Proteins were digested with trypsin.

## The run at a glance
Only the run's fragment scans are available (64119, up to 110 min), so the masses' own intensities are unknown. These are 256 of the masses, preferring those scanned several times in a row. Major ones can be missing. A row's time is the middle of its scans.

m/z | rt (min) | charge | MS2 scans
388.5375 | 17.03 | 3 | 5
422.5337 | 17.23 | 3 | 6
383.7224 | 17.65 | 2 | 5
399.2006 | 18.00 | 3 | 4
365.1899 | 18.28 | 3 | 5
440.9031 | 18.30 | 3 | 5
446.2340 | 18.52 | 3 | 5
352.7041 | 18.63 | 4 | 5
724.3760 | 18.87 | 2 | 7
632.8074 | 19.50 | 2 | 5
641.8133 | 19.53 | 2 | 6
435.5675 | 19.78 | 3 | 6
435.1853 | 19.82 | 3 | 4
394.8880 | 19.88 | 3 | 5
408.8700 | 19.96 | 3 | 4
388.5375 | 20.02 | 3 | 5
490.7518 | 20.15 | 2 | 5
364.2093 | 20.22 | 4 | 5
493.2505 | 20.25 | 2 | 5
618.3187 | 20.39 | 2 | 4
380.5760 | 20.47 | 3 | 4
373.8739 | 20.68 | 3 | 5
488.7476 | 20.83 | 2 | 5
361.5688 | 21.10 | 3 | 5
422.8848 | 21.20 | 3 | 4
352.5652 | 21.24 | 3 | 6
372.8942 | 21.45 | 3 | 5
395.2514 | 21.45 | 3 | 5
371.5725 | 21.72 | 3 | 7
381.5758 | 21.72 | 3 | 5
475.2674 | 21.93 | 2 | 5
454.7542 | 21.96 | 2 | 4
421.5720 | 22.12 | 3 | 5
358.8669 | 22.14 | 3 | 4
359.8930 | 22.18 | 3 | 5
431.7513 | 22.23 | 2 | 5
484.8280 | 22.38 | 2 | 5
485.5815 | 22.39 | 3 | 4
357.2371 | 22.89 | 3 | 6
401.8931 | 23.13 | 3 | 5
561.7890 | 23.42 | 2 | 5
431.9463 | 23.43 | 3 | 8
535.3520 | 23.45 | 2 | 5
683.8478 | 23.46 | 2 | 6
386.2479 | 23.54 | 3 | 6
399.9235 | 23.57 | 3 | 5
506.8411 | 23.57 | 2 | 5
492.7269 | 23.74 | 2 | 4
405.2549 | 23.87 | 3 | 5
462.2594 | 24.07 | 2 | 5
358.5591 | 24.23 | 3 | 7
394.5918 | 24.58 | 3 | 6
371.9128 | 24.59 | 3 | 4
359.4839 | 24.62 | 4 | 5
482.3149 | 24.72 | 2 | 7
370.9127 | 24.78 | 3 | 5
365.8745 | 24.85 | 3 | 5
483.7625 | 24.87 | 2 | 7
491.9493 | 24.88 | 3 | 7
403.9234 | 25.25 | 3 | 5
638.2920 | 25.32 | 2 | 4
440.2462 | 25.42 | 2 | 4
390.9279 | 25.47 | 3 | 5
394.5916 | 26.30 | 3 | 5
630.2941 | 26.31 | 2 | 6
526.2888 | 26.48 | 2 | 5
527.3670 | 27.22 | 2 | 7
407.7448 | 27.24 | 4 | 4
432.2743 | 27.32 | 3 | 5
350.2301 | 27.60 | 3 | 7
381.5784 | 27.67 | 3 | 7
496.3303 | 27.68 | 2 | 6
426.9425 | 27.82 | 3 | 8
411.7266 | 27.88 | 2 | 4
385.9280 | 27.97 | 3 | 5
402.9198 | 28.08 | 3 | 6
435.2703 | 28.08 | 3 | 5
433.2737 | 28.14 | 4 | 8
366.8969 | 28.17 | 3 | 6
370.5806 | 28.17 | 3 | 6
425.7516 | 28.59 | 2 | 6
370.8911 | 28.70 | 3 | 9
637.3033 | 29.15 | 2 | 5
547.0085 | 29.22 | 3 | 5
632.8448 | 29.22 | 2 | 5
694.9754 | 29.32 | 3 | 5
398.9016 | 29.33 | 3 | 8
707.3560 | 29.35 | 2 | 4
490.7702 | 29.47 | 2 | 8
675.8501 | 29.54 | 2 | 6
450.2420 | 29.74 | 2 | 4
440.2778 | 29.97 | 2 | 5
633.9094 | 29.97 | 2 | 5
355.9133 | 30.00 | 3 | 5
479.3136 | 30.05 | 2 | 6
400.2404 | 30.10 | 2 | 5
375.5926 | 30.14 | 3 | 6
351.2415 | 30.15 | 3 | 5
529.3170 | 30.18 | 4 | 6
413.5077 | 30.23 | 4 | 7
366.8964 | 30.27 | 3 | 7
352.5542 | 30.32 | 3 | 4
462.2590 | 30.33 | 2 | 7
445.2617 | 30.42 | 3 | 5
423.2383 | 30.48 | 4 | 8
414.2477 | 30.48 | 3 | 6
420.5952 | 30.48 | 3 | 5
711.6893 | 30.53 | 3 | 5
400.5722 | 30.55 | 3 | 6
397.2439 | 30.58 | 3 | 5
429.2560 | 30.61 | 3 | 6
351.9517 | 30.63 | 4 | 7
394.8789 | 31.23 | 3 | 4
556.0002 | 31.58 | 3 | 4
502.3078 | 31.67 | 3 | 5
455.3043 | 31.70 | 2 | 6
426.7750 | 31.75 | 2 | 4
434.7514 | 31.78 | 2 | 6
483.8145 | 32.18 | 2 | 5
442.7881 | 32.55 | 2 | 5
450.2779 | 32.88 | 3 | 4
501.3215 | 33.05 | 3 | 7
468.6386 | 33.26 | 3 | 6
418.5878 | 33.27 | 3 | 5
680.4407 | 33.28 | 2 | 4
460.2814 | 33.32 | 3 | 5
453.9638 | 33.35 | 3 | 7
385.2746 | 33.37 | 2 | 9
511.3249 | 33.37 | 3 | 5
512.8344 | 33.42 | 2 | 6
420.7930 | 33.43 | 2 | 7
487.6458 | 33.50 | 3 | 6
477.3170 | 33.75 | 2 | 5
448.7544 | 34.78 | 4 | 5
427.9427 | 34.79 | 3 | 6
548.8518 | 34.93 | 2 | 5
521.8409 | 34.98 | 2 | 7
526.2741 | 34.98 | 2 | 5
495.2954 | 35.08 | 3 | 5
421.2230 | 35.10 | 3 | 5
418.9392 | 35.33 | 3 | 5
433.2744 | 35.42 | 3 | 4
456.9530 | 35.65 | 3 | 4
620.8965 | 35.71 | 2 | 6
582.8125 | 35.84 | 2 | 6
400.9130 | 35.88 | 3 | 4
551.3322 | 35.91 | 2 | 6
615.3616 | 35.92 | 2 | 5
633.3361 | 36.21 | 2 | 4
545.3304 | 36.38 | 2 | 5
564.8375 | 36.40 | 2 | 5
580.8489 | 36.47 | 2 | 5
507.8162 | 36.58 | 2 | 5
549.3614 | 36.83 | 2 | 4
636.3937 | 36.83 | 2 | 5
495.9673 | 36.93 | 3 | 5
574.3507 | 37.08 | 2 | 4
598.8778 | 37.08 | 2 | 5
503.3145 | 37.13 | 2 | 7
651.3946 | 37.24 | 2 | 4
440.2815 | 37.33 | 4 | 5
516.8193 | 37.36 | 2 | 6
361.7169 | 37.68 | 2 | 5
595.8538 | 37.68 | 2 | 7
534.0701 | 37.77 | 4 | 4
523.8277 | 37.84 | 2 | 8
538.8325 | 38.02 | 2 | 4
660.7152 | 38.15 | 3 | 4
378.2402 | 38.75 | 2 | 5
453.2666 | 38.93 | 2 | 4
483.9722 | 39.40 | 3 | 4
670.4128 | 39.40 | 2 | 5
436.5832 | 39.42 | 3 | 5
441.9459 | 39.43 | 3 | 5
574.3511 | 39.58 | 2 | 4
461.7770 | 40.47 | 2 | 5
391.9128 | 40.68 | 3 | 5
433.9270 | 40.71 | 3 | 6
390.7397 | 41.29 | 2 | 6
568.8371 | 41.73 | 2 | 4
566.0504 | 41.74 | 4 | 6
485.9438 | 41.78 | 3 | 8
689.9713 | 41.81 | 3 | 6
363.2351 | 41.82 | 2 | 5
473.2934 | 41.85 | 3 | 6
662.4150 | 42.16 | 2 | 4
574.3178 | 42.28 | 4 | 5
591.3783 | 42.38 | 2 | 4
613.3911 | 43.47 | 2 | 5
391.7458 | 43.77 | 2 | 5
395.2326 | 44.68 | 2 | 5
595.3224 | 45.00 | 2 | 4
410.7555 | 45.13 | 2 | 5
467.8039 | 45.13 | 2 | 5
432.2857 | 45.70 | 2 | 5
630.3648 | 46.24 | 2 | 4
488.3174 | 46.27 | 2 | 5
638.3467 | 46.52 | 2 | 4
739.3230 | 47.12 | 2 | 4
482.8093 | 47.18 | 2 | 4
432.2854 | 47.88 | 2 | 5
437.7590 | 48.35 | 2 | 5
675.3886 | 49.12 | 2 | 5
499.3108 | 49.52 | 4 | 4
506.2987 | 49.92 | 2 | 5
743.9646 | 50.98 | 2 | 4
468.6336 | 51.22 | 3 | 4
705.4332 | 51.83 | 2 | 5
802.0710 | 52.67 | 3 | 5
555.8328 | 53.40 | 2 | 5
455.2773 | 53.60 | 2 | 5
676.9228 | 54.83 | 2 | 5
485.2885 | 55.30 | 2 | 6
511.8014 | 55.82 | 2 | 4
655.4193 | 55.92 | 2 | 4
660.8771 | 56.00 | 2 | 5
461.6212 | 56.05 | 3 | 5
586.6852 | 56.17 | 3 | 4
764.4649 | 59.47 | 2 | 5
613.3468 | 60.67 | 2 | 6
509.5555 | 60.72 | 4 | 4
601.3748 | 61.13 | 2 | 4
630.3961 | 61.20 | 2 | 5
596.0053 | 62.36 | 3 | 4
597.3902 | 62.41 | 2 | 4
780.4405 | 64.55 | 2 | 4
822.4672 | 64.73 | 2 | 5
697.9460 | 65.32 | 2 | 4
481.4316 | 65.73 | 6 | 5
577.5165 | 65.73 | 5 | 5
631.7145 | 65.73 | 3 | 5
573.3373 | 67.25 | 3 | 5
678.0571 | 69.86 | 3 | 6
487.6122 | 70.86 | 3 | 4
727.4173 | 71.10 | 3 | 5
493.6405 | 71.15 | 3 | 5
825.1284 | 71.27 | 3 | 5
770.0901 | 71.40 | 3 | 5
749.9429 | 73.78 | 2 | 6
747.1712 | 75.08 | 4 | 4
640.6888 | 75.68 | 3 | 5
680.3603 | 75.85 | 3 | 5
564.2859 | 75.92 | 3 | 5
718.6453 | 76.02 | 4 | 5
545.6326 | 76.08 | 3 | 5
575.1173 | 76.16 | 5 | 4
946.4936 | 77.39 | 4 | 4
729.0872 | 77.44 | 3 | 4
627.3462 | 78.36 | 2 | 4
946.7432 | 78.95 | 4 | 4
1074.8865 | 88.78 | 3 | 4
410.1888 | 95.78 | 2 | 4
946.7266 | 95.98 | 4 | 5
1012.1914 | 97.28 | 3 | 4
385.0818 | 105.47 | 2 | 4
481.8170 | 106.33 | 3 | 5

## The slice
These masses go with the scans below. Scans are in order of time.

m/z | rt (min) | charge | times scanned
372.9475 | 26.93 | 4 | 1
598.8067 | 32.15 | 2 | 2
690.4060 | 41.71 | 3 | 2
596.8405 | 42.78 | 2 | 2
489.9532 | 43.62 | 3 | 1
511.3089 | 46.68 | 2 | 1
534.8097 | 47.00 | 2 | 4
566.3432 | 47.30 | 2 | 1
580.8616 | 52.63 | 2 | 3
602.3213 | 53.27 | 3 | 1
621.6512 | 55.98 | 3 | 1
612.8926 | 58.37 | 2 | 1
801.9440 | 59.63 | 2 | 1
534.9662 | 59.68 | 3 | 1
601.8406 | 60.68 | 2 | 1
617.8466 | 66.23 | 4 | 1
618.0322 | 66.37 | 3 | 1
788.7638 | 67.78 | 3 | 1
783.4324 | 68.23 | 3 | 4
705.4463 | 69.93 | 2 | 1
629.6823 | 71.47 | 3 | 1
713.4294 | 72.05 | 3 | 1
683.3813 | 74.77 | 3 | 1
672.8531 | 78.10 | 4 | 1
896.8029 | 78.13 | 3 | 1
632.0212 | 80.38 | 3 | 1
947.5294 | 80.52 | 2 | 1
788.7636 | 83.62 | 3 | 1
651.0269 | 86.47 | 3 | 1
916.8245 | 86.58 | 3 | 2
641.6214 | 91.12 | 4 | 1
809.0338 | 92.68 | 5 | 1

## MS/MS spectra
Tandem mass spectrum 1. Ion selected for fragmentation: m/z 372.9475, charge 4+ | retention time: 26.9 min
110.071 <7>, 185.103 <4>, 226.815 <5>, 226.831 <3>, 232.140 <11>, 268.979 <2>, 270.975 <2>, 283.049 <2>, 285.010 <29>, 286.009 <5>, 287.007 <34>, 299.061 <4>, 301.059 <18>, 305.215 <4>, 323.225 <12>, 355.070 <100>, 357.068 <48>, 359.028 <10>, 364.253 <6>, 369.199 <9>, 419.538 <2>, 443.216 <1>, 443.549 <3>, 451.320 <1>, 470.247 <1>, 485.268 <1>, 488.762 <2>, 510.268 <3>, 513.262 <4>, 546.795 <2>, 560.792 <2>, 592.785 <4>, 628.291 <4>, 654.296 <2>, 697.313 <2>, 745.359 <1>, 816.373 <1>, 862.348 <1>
Leading candidate: no confident match

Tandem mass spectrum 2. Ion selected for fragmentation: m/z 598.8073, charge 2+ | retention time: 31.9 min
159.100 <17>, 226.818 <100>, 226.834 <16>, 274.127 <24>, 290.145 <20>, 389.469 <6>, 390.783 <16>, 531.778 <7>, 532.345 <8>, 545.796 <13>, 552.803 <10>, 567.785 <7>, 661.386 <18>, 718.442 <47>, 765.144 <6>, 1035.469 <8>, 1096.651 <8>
Leading candidate: no reliable match

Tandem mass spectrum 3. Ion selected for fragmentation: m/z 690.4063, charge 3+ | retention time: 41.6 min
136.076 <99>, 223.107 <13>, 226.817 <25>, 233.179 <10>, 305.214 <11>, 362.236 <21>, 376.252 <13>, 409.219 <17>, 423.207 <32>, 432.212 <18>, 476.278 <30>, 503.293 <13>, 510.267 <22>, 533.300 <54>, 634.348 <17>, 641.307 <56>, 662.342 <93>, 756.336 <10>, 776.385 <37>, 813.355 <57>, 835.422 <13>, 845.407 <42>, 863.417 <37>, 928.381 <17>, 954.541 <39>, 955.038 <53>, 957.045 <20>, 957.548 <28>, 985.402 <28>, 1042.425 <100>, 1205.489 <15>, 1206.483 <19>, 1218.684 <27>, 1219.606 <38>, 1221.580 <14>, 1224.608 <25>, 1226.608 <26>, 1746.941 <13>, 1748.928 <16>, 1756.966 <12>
Leading candidate: (tmtpro)-ATQTYESTK(tmtpro)K(tmtpro), about even, 60%
Peak annotations: 136.076 immonium Y; 305.214 whole tag; 376.252 b1

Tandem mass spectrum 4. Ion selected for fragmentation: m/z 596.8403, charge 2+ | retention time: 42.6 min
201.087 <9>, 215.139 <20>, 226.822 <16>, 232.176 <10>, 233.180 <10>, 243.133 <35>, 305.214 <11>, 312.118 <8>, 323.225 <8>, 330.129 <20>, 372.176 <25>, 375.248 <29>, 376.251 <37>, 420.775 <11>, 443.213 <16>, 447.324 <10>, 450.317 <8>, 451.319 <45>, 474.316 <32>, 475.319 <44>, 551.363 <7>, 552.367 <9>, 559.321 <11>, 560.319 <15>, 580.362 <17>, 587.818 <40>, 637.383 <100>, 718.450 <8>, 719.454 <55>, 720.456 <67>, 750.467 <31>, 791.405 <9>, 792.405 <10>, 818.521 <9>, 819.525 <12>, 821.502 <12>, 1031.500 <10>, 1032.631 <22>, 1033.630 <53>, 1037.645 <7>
Leading candidate: IEEALGEK(tmtpro), almost certain, 99%
Peak annotations: 215.139 a2; 243.133 b2; 305.214 whole tag; 312.118 internal EEA-H2O; 330.129 internal EEA; 372.176 b3; 443.213 b4; 451.319 y1; 580.362 y2; 637.383 y3; 750.467 y4; 821.502 y5

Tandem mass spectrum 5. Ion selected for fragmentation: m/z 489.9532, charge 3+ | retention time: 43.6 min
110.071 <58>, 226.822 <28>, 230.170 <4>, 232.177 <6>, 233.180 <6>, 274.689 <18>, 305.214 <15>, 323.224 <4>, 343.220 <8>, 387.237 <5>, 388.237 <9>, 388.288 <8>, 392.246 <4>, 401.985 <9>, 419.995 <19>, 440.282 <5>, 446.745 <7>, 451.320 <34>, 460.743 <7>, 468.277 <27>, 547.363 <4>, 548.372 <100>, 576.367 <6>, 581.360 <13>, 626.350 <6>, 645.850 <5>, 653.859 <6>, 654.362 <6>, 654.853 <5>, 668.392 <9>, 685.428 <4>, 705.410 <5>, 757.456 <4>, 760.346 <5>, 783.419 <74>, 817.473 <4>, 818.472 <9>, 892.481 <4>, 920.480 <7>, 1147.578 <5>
Leading candidate: (tmtpro)-YLSDHPK(tmtpro), almost certain, 99%
Peak annotations: 110.071 immonium H; 274.689 y2++; 305.214 whole tag; 343.220 y3++; 440.282 a1; 451.320 y1; 460.743 b5++; 468.277 b1; 548.372 y2; 581.360 b2; 668.392 b3; 685.428 y3; 783.419 b4; 892.481 a5; 920.480 b5

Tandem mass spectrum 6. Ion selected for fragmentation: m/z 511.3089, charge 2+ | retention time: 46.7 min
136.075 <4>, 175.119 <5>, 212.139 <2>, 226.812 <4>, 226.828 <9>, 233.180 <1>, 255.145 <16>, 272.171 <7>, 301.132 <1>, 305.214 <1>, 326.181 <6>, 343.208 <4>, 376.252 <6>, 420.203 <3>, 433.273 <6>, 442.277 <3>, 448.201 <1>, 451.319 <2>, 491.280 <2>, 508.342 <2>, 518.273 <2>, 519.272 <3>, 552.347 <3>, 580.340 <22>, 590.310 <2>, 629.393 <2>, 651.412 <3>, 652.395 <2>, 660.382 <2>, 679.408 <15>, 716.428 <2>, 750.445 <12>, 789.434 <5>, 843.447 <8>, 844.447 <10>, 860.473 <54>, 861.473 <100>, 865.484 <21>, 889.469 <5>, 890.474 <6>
Leading candidate: (tmtpro)-GAFVAPR, almost certain, 99%
Peak annotations: 175.119 y1; 255.145 y2-NH3; 272.171 y2; 305.214 whole tag; 326.181 y3-NH3; 343.208 y3; 433.273 b2; 442.277 y4; 552.347 a3; 580.340 b3; 651.412 a4; 660.382 y6; 679.408 b4; 750.445 b5

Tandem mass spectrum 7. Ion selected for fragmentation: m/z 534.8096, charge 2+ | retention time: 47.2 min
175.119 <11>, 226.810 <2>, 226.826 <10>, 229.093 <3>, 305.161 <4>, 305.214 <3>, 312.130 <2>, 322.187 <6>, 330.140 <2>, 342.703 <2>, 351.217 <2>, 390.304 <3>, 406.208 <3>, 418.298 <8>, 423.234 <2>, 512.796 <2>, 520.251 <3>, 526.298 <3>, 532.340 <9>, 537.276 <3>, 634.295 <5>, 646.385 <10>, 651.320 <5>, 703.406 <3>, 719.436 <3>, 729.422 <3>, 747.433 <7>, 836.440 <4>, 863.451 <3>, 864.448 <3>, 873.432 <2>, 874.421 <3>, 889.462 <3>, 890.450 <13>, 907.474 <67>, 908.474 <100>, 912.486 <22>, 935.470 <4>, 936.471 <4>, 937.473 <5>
Leading candidate: no reliable match

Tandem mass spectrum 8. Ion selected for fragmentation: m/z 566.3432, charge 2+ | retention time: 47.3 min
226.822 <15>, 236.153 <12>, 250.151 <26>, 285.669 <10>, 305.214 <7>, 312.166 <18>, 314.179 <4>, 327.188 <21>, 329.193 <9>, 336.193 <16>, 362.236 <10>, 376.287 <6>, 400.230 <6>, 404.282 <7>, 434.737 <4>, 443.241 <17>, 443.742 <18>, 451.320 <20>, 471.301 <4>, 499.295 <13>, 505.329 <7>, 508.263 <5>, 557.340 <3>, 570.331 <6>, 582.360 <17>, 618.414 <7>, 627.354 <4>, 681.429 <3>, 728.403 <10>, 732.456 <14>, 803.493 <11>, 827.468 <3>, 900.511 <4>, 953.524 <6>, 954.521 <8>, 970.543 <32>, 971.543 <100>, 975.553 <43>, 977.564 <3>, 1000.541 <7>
Leading candidate: (tmtpro)-VTLNAPGR, almost certain, 99%
Peak annotations: 305.214 whole tag; 312.166 y3-NH3; 314.179 y6++; 329.193 y3; 376.287 a1; 400.230 y4; 404.282 b1; 505.329 b2; 557.340 p-H2O++; 618.414 b3; 627.354 y6; 728.403 y7; 732.456 b4; 803.493 b5

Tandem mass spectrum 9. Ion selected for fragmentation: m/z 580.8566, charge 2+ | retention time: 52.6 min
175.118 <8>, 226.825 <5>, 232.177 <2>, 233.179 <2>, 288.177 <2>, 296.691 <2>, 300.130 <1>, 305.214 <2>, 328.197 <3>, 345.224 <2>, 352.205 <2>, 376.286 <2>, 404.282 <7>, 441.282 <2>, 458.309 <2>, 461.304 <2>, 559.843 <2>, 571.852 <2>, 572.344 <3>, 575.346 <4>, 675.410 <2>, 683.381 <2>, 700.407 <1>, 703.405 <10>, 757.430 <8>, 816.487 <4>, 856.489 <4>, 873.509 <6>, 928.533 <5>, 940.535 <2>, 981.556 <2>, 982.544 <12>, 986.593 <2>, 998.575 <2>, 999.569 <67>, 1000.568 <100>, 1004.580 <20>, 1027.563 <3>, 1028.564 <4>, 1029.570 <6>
Leading candidate: (tmtpro)-VGNQLGLR, almost certain, 99%
Peak annotations: 175.118 y1; 300.130 internal GNQ; 305.214 whole tag; 328.197 y3-NH3; 345.224 y3; 376.286 a1; 404.282 b1; 441.282 y4-NH3; 458.309 y4; 461.304 b2; 571.852 p-H2O++; 572.344 p-NH3++; 575.346 b3; 675.410 a4; 683.381 y6-NH3; 700.407 y6; 703.405 b4; 757.430 y7; 816.487 b5; 856.489 b6-NH3; 873.509 b6; 986.593 b7

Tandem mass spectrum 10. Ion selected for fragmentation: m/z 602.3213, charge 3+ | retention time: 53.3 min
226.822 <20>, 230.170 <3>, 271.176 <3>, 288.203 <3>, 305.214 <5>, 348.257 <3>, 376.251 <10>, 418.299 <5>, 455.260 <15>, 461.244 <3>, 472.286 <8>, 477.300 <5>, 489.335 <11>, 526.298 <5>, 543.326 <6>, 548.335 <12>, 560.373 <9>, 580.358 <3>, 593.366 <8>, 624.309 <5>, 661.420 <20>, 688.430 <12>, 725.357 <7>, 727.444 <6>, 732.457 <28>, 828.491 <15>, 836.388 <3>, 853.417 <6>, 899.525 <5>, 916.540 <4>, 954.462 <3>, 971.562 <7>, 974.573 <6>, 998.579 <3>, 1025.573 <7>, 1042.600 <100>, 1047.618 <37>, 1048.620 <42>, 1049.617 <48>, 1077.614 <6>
Leading candidate: (tmtpro)-LAAQYTQTYNATR, highly likely, 90%
Peak annotations: 305.214 whole tag; 418.299 b1; 461.244 y4; 489.335 b2; 560.373 b3; 624.309 y5; 688.430 b4; 725.357 y6; 836.388 y7-NH3; 853.417 y7; 954.462 y8

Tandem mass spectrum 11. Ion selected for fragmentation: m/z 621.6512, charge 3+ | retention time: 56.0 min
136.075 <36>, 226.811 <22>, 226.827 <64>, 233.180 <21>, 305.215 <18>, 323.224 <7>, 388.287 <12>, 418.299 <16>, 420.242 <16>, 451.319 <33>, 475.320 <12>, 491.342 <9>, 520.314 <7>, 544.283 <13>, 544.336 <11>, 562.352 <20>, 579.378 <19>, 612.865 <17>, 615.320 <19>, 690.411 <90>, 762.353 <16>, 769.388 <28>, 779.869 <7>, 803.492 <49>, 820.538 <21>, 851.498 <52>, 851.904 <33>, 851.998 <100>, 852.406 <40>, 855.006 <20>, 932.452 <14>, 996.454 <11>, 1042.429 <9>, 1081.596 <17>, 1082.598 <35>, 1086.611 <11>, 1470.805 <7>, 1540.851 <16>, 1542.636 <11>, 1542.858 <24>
Leading candidate: (tmtpro)-LGSQIYAM(ox)AGM(ox)QTR, highly likely, 90%
Peak annotations: 136.075 immonium Y; 305.215 whole tag; 418.299 b1; 475.320 b2; 544.283 y5-CH4SO; 562.352 b3; 615.320 y6-CH4SO; 690.411 b4; 762.353 y7-CH4SO; 803.492 b5; 996.454 y9-CH4SO

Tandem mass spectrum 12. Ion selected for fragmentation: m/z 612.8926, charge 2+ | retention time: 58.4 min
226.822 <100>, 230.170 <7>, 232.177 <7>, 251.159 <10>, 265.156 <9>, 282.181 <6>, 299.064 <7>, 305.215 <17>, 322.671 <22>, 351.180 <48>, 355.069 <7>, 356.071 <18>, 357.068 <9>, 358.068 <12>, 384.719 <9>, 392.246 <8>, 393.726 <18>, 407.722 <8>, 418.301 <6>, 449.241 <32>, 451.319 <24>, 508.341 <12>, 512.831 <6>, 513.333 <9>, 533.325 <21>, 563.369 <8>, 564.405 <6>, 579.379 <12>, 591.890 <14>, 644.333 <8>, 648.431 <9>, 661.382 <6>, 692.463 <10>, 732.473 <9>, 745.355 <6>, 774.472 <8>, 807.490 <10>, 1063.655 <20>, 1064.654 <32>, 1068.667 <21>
Leading candidate: no confident match

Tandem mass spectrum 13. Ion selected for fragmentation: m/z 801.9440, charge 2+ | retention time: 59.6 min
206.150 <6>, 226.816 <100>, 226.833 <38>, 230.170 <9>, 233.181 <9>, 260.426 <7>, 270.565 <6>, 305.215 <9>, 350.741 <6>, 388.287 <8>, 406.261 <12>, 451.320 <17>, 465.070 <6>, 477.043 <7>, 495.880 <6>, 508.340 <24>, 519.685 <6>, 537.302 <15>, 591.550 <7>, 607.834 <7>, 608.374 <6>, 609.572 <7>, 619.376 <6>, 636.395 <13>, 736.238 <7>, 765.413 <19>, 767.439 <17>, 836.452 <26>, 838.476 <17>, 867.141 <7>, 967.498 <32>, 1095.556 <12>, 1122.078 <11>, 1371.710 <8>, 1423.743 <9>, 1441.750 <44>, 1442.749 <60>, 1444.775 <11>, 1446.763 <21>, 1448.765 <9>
Leading candidate: (tmtpro)-TMVEAMQGK(tmtpro), almost certain, 99%
Peak annotations: 305.215 whole tag; 406.261 b1; 451.320 y1; 508.340 y2; 537.302 b2; 608.374 a3; 619.376 y3-NH3; 636.395 y3; 765.413 b4; 767.439 y4; 836.452 b5; 838.476 y5; 967.498 b6; 1095.556 b7

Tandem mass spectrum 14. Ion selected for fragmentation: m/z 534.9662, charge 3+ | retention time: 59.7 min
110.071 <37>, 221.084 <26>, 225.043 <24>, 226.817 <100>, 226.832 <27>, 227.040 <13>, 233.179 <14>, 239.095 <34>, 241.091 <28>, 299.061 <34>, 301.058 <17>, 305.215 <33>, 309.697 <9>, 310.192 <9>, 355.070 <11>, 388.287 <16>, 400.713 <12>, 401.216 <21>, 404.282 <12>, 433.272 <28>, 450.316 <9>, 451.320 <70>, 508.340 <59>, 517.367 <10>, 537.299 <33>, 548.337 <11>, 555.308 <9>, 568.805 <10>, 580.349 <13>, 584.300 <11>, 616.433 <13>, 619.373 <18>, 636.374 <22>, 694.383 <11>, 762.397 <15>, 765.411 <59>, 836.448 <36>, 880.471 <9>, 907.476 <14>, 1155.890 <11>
Same neutral mass as scan 13, in a different charge state and at about the same time. Shared peaks include scan 13's b2, b4, b5, y1 and y2.
Leading candidate: (tmtpro)-TMVEAMQGK(tmtpro), almost certain, 99%
Peak annotations: 305.215 whole tag; 310.192 y3-NH3++; 451.320 y1; 508.340 y2; 537.299 b2; 619.373 y3-NH3; 636.374 b3; 765.411 b4; 836.448 b5

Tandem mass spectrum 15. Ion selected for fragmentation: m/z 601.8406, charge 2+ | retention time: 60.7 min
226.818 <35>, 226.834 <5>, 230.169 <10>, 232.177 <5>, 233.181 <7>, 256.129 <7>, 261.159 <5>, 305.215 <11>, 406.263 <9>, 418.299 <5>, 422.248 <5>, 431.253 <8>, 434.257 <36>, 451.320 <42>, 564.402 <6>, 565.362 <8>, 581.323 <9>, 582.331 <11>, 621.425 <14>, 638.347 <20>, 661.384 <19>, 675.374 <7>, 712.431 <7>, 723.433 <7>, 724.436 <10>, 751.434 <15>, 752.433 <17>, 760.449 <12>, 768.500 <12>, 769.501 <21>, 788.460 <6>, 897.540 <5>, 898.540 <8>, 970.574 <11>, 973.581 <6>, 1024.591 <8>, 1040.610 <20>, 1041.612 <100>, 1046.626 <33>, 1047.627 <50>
Leading candidate: no confident match

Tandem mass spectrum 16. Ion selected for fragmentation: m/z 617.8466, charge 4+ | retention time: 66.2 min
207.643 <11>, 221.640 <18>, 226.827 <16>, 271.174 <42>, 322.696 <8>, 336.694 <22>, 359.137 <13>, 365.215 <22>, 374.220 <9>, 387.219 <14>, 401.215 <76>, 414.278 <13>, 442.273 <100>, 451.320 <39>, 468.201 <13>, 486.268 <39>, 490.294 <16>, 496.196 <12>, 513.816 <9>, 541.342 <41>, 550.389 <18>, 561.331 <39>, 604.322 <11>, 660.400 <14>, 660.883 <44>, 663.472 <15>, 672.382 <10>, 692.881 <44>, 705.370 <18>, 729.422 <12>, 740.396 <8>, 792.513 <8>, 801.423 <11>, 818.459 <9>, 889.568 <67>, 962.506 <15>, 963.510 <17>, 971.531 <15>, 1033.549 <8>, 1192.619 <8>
Leading candidate: (tmtpro)-HVMELGIPNM(ox)HPELVK(tmtpro), almost certain, 99%
Peak annotations: 221.640 b1++; 271.174 b2++; 336.694 b3++; 359.137 internal PNM(ox); 401.215 b4++; 414.278 a1; 442.273 b1; 451.320 y1; 486.268 b6++; 496.196 internal PNM(ox)H; 513.816 y6++; 541.342 b2; 550.389 y2; 660.883 y9-CH4SO++; 663.472 y3; 672.382 b3; 692.881 y9++; 792.513 y4; 801.423 b4; 889.568 y5; 971.531 b6
Likely co-fragmented peptide: (tmtpro)-GQAVSAAGSLTGQMLR (3+), giving 490.294 b2; 561.331 b3; 604.322 y5; 660.400 b4; 705.370 y6; 818.459 y7; 962.506 y9; 1033.549 y10

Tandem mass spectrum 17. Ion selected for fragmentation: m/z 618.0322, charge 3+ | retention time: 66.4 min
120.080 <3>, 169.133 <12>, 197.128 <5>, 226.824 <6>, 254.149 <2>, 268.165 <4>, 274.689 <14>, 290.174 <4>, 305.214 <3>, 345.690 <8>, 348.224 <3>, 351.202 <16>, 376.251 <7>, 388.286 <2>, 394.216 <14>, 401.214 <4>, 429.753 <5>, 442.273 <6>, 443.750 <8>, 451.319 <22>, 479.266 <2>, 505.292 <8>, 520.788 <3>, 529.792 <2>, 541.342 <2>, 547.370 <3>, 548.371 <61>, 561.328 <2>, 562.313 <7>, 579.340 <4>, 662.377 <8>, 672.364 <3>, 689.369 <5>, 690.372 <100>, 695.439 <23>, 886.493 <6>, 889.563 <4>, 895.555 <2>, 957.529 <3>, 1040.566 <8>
Leading candidate: (tmtpro)-AEGQPVATVFPK(tmtpro), almost certain, 99%
Peak annotations: 120.080 immonium F; 169.133 internal PV-CO; 197.128 internal PV; 268.165 internal PVA; 274.689 y2++; 305.214 whole tag; 348.224 y3++; 376.251 b1; 451.319 y1; 505.292 b2; 548.371 y2; 562.313 b3; 662.377 a4; 672.364 b4-H2O; 690.372 b4; 695.439 y3; 886.493 b6; 895.555 y5; 957.529 b7; 1040.566 b8-H2O

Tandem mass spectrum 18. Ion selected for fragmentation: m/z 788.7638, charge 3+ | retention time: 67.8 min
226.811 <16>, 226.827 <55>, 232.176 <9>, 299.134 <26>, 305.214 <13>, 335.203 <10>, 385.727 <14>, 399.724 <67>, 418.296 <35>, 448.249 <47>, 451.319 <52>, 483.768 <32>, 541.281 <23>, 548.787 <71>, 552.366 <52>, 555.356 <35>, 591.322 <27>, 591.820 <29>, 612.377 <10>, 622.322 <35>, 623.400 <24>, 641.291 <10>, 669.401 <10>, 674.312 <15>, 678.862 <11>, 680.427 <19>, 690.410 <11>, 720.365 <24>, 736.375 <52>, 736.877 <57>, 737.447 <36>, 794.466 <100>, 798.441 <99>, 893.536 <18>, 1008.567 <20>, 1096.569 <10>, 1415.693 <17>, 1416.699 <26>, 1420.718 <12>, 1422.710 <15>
Leading candidate: no confident match

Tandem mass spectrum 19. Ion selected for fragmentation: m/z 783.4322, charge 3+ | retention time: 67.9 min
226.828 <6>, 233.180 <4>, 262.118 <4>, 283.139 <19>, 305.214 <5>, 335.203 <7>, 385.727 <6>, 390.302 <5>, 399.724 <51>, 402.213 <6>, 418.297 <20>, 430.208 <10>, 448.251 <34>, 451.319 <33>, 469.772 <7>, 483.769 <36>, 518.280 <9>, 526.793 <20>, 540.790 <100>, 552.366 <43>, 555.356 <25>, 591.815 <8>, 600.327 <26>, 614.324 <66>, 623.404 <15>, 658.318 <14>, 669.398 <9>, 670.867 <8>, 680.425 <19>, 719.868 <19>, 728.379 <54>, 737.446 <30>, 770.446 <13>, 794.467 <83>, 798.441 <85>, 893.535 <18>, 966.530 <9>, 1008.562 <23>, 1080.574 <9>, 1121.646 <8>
Leading candidate: (tmtpro)-LHGGEPANFLDVGGGATK(tmtpro), almost certain, 99%
Peak annotations: 262.118 internal NF; 283.139 internal PAN; 305.214 whole tag; 335.203 b4++; 390.302 a1; 399.724 b5++; 418.297 b1; 430.208 internal PANF; 448.251 b6++; 451.319 y1; 483.769 b7++; 540.790 b8++; 552.366 y2; 555.356 b2; 614.324 b9++; 623.404 y3; 658.318 internal PANFLD; 669.398 b4; 670.867 b10++; 680.425 y4; 719.868 b11-NH3++; 728.379 b11++; 737.446 y5; 770.446 a5; 794.467 y6; 798.441 b5; 893.535 y7; 966.530 b7; 1008.562 y8; 1080.574 b8; 1121.646 y9

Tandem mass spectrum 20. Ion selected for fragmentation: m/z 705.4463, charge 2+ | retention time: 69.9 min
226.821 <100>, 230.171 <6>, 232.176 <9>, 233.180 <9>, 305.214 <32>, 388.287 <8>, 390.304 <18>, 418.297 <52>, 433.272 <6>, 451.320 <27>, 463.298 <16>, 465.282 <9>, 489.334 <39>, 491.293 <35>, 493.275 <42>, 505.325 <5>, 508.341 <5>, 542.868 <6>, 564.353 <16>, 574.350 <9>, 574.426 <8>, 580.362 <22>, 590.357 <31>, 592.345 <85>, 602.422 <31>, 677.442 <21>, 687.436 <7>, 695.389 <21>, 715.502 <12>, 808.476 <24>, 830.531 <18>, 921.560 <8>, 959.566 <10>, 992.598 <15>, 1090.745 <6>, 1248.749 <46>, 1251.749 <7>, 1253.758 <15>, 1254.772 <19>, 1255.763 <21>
Leading candidate: (tmtpro)-IAIIDEK(tmtpro), about even, 50%; or (tmtpro)-IALLDEK(tmtpro), about even, 50%
Peak annotations (best match): 305.214 whole tag; 390.304 a1; 418.297 b1; 451.320 y1; 489.334 b2; 574.426 a3; 580.362 y2; 602.422 b3; 695.389 y3; 715.502 b4; 808.476 y4; 830.531 b5; 921.560 y5; 959.566 b6; 992.598 y6

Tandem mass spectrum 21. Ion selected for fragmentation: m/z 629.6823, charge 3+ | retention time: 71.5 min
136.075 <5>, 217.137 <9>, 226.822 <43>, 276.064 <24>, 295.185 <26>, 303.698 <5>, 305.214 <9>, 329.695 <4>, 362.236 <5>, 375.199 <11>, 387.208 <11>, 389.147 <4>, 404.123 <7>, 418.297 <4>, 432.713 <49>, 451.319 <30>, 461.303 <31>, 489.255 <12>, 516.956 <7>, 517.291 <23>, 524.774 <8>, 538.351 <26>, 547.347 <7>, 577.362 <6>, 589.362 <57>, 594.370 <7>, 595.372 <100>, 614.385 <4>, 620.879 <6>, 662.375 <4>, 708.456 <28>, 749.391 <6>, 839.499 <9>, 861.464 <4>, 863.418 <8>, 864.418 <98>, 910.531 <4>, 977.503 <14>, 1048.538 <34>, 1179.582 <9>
Leading candidate: (tmtpro)-GVQC(cam)DLAMIGSK(tmtpro), almost certain, 99%
Peak annotations: 276.064 internal C(cam)D; 305.214 whole tag; 362.236 b1; 389.147 internal C(cam)DL; 404.123 internal QC(cam)D; 451.319 y1; 461.303 b2; 538.351 y2; 577.362 y3-H2O; 589.362 b3; 595.372 y3; 708.456 y4; 749.391 b4; 839.499 y5; 864.418 b5; 910.531 y6; 977.503 b6; 1048.538 b7; 1179.582 b8

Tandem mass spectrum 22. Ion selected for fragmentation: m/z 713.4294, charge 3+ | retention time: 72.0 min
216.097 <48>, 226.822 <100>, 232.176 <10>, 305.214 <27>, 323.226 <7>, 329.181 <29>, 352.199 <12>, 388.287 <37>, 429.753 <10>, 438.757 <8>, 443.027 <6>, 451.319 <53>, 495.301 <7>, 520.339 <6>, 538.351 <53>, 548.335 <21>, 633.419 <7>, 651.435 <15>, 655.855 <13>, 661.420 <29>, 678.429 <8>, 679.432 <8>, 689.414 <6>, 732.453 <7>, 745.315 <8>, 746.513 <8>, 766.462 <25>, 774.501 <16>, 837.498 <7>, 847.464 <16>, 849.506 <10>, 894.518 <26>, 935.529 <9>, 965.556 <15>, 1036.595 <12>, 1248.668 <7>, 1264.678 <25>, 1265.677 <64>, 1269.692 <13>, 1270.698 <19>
Leading candidate: SQLIDK(tmtpro)IAAGADISK(tmtpro), almost certain, 99%
Peak annotations: 216.097 b2; 305.214 whole tag; 329.181 b3; 438.757 y6-H2O++; 451.319 y1; 495.301 b6++; 520.339 y2-H2O; 538.351 y2; 633.419 y3-H2O; 651.435 y3; 661.420 internal IDK(tmtpro); 732.453 internal DK(tmtpro)IA; 766.462 y4; 774.501 internal LIDK(tmtpro); 837.498 y5; 894.518 y6; 965.556 y7; 1036.595 y8

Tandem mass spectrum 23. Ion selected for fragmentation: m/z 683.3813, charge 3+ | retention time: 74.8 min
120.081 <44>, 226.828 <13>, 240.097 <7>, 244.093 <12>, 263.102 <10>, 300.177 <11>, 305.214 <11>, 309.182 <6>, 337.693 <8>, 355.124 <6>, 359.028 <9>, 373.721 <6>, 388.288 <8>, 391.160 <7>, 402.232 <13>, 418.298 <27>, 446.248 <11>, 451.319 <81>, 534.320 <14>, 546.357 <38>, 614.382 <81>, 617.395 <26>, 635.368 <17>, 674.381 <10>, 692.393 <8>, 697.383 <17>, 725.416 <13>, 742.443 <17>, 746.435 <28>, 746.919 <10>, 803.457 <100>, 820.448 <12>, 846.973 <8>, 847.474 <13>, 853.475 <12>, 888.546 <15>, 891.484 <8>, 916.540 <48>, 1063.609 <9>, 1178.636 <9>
Leading candidate: (tmtpro)-LQAEGLFDQQYK(tmtpro), almost certain, 99%
Peak annotations: 120.081 immonium F; 244.093 internal DQ; 263.102 internal FD; 305.214 whole tag; 391.160 internal FDQ; 418.298 b1; 451.319 y1; 546.357 b2; 614.382 y2; 617.395 b3; 725.416 y3-NH3; 742.443 y3; 746.435 b4; 803.457 b5; 853.475 y4-NH3; 888.546 a6; 916.540 b6; 1063.609 b7; 1178.636 b8
Likely co-fragmented peptide: (tmtpro)-AGTTGQAFSLVGDK(tmtpro)DIESLGR (4+), giving 534.320 b3; 635.368 b4; 674.381 y6; 692.393 b5; 820.448 b6; 891.484 b7

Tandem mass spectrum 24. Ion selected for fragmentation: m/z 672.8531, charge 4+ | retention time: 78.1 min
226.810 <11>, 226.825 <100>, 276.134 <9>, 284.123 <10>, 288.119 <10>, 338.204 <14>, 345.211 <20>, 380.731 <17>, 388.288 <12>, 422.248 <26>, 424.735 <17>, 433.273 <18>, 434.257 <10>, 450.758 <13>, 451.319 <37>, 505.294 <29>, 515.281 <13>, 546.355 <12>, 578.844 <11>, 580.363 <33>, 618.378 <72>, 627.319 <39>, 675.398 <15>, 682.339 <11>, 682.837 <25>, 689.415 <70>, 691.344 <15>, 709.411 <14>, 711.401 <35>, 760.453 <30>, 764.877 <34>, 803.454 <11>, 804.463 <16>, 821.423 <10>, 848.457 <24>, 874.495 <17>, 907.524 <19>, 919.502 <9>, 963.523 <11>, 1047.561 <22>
Leading candidate: (tmtpro)-EALAATGELFQGYNAHMEK(tmtpro), almost certain, 99%
Peak annotations: 276.134 internal FQ; 288.119 internal TGE; 424.735 y4++; 434.257 b1; 451.319 y1; 505.294 b2; 580.363 y2; 618.378 b3; 627.319 y8++; 682.339 y9-H2O++; 682.837 y9-NH3++; 689.415 b4; 691.344 y9++; 711.401 y3; 760.453 b5; 764.877 y10++; 821.423 y11++; 848.457 y4; 919.502 y5; 1047.561 b8

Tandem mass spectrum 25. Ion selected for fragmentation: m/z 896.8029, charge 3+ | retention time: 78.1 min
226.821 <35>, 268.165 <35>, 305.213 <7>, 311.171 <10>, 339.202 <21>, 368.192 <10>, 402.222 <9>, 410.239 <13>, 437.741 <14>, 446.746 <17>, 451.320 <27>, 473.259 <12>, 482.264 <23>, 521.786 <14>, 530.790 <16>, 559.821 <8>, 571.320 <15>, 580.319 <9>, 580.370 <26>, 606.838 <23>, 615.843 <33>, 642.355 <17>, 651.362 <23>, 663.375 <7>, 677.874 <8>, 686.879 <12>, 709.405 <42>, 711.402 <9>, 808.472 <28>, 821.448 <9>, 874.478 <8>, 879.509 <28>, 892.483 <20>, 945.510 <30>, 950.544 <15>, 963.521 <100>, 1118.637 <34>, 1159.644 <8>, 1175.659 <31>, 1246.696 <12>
The same neutral mass as scan 24, at another charge and at about the same time. Shared peaks include that scan's y1, y2 and y3.
Leading candidate: (tmtpro)-EALAATGELFQGYNAHMEK(tmtpro), about even, 60%
Peak annotations: 305.213 whole tag; 451.320 y1; 580.370 y2; 711.402 y3

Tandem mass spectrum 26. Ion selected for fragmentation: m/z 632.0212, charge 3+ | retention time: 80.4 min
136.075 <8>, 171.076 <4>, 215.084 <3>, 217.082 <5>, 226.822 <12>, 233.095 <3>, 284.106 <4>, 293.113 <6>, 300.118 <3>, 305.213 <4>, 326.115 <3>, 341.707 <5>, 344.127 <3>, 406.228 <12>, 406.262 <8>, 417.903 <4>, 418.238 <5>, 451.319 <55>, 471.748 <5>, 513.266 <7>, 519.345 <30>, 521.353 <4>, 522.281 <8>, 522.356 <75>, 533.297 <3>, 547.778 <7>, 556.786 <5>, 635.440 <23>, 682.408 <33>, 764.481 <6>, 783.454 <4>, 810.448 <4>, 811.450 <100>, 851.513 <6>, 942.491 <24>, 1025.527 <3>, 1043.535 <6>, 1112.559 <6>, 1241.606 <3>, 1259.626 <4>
Leading candidate: (tmtpro)-TIYEMTSELAK(tmtpro), almost certain, 99%
Peak annotations: 136.075 immonium Y; 215.084 internal MT-H2O; 217.082 internal SE; 233.095 internal MT; 293.113 internal YE; 305.213 whole tag; 406.262 b1; 451.319 y1; 519.345 b2; 522.356 y2; 533.297 y7-H2O++; 635.440 y3; 682.408 b3; 764.481 y4; 783.454 a4; 811.450 b4; 851.513 y5; 942.491 b5; 1025.527 b6-H2O; 1043.535 b6; 1112.559 b7-H2O; 1241.606 b8-H2O

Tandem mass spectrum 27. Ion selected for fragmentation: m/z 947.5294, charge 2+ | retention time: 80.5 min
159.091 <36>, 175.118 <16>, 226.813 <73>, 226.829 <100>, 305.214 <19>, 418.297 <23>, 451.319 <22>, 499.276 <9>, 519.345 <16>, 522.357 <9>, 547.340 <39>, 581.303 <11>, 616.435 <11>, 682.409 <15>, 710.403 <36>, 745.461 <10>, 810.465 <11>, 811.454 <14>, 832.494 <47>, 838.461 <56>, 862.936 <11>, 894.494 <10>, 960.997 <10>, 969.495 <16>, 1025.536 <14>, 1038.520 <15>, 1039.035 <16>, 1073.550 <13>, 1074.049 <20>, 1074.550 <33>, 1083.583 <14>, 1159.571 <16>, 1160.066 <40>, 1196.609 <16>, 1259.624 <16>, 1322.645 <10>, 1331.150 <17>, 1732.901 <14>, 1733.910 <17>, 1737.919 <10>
Same neutral mass as scan 26, at another charge and at about the same time. Shared peaks include that scan's b2, b3, b4, y1 and y2.
Leading candidate: (tmtpro)-TIYEMTSELAK(tmtpro), highly likely, 90%
Peak annotations: 305.214 whole tag; 451.319 y1; 519.345 b2; 522.357 y2; 682.409 b3; 811.454 b4; 1025.536 b6-H2O; 1259.624 b8
Likely co-fragmented peptide: (tmtpro)-LEYQWTNNIGDAHTIGTRPDNGMLSLGVSYR (4+), giving 175.118 y1; 547.340 b2; 581.303 y5; 710.403 b3; 838.461 b4; 1196.609 y11

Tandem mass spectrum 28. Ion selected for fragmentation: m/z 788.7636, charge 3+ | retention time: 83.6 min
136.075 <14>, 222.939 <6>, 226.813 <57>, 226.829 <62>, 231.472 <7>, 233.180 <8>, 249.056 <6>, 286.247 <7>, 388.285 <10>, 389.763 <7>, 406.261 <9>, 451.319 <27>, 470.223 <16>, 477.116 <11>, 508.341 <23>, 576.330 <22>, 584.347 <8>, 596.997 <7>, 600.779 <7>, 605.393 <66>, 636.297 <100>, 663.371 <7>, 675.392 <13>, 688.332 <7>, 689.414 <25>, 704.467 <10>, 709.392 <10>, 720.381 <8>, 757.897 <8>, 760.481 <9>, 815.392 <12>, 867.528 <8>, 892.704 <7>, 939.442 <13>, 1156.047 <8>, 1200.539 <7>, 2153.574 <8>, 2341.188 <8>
Leading candidate: (tmtpro)-AEGTM(ox)EFNALLYVPGK(tmtpro), almost certain, 99%
Peak annotations: 136.075 immonium Y; 451.319 y1; 508.341 y2; 605.393 y3; 663.371 b4; 704.467 y4; 867.528 y5; 939.442 b6; 1200.539 b8

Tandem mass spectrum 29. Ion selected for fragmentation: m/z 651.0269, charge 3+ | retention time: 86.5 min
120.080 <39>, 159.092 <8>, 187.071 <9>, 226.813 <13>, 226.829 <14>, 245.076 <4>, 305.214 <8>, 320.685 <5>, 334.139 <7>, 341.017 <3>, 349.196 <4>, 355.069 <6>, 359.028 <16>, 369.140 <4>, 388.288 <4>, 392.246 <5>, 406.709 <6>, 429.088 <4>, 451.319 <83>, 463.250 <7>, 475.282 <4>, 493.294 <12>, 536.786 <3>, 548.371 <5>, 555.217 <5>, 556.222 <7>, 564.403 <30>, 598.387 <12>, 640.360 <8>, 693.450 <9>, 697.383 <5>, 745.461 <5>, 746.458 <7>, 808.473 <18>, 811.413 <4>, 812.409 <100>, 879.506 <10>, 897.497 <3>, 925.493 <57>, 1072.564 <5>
Leading candidate: (tmtpro)-STFGDLFADQ(deam)LK(tmtpro), almost certain, 99%
Peak annotations: 120.080 immonium F; 187.071 internal AD; 245.076 internal DQ(deam); 305.214 whole tag; 334.139 internal FAD; 392.246 b1; 451.319 y1; 475.282 b2-H2O; 493.294 b2; 564.403 y2; 640.360 b3; 693.450 y3; 697.383 b4; 808.473 y4; 812.409 b5; 879.506 y5; 897.497 a6; 925.493 b6; 1072.564 b7

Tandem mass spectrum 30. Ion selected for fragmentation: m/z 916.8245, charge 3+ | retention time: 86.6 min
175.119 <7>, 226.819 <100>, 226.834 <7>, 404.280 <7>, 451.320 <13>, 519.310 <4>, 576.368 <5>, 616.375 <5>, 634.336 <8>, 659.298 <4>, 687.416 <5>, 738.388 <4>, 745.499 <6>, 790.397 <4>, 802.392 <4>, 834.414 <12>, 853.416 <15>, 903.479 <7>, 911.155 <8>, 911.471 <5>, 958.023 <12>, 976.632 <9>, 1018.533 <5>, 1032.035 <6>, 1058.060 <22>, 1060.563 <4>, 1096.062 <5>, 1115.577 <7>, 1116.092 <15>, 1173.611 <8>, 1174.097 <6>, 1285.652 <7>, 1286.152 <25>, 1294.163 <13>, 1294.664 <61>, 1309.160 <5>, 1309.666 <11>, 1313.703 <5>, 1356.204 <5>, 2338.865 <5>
Leading candidate: (tmtpro)-VDDAELANFREQLQQAGLALSR, highly likely, 90%
Peak annotations: 175.119 y1; 404.280 b1; 519.310 b2; 616.375 y6; 634.336 b3; 687.416 y7; 834.414 b5; 903.479 b13++; 911.155 p-NH3+++; 958.023 y17++; 1018.533 b7; 1058.060 y19++; 1115.577 y20++; 1313.703 y12

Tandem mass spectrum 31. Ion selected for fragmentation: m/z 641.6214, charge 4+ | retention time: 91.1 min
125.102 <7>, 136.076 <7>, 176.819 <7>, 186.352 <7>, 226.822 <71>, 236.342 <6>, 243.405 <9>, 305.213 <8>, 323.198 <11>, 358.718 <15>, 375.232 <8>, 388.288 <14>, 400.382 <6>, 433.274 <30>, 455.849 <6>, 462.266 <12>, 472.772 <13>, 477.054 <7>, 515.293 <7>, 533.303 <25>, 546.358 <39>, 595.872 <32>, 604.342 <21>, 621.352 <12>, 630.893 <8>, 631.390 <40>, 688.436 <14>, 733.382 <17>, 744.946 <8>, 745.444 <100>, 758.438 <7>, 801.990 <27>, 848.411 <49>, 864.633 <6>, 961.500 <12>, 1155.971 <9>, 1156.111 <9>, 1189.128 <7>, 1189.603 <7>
Leading candidate: (tmtpro)-QLPDK(tmtpro)AIDLIDEAASSIR, almost certain, 99%
Peak annotations: 305.213 whole tag; 375.232 y3; 433.274 b1; 462.266 y4; 515.293 y5-H2O; 533.303 y5; 546.358 b2; 595.872 b5++; 604.342 y6; 631.390 b6++; 733.382 y7; 745.444 b8++; 758.438 b4; 801.990 b9++; 848.411 y8; 961.500 y9; 1189.603 y11

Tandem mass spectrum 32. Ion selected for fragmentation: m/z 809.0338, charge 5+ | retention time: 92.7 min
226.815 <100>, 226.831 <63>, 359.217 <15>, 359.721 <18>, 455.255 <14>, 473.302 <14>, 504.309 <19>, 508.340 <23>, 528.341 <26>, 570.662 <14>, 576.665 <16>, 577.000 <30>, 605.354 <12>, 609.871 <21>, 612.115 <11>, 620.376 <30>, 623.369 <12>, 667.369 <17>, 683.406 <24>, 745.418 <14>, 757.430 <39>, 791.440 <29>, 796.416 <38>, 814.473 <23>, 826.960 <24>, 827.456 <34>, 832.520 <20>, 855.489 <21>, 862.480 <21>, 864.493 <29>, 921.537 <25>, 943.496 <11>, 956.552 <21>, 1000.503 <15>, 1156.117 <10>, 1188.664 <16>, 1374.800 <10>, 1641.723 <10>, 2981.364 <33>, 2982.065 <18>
Leading candidate: (tmtpro)-AAGYELGK(tmtpro)DITLAMDC(cam)AASEFYK(tmtpro)DGK(tmtpro), almost certain, 99%
Peak annotations: 504.309 b3; 508.340 y2; 528.341 y4++; 605.354 y3-H2O; 609.871 y5++; 623.369 y3; 667.369 b4; 683.406 y6++; 757.430 b9++; 791.440 y8++; 796.416 b5; 826.960 y9++; 827.456 y9++ isotope; 855.489 b11-H2O++; 862.480 y10++; 864.493 b11++; 956.552 b13++

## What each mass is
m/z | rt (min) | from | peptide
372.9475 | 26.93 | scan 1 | unknown
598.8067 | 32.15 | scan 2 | unknown
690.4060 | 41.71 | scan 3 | (tmtpro)-ATQTYESTK(tmtpro)K(tmtpro) (uncertain)
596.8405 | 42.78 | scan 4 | IEEALGEK(tmtpro)
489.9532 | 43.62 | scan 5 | (tmtpro)-YLSDHPK(tmtpro)
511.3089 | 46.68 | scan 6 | (tmtpro)-GAFVAPR
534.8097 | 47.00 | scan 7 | unknown
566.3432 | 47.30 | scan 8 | (tmtpro)-VTLNAPGR
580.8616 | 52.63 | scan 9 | (tmtpro)-VGNQLGLR
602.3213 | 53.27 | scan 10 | (tmtpro)-LAAQYTQTYNATR
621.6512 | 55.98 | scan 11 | (tmtpro)-LGSQIYAM(ox)AGM(ox)QTR
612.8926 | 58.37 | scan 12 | unknown
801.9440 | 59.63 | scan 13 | (tmtpro)-TMVEAMQGK(tmtpro)
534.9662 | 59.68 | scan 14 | (tmtpro)-TMVEAMQGK(tmtpro)
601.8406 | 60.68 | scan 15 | unknown
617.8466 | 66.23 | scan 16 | (tmtpro)-HVMELGIPNM(ox)HPELVK(tmtpro)
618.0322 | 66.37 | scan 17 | (tmtpro)-AEGQPVATVFPK(tmtpro)
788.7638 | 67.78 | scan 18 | unknown
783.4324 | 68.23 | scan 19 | (tmtpro)-LHGGEPANFLDVGGGATK(tmtpro)
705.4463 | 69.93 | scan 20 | (tmtpro)-IAIIDEK(tmtpro) (I or L uncertain)
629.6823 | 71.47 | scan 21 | (tmtpro)-GVQC(cam)DLAMIGSK(tmtpro)
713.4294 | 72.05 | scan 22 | SQLIDK(tmtpro)IAAGADISK(tmtpro)
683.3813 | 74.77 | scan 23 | (tmtpro)-LQAEGLFDQQYK(tmtpro)
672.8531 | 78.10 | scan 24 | (tmtpro)-EALAATGELFQGYNAHMEK(tmtpro)
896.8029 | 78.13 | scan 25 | (tmtpro)-EALAATGELFQGYNAHMEK(tmtpro) (uncertain)
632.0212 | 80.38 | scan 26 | (tmtpro)-TIYEMTSELAK(tmtpro)
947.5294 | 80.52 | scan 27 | (tmtpro)-TIYEMTSELAK(tmtpro)
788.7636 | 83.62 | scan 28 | (tmtpro)-AEGTM(ox)EFNALLYVPGK(tmtpro)
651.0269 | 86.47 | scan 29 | (tmtpro)-STFGDLFADQ(deam)LK(tmtpro)
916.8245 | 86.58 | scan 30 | (tmtpro)-VDDAELANFREQLQQAGLALSR
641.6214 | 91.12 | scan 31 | (tmtpro)-QLPDK(tmtpro)AIDLIDEAASSIR
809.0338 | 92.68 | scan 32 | (tmtpro)-AAGYELGK(tmtpro)DITLAMDC(cam)AASEFYK(tmtpro)DGK(tmtpro)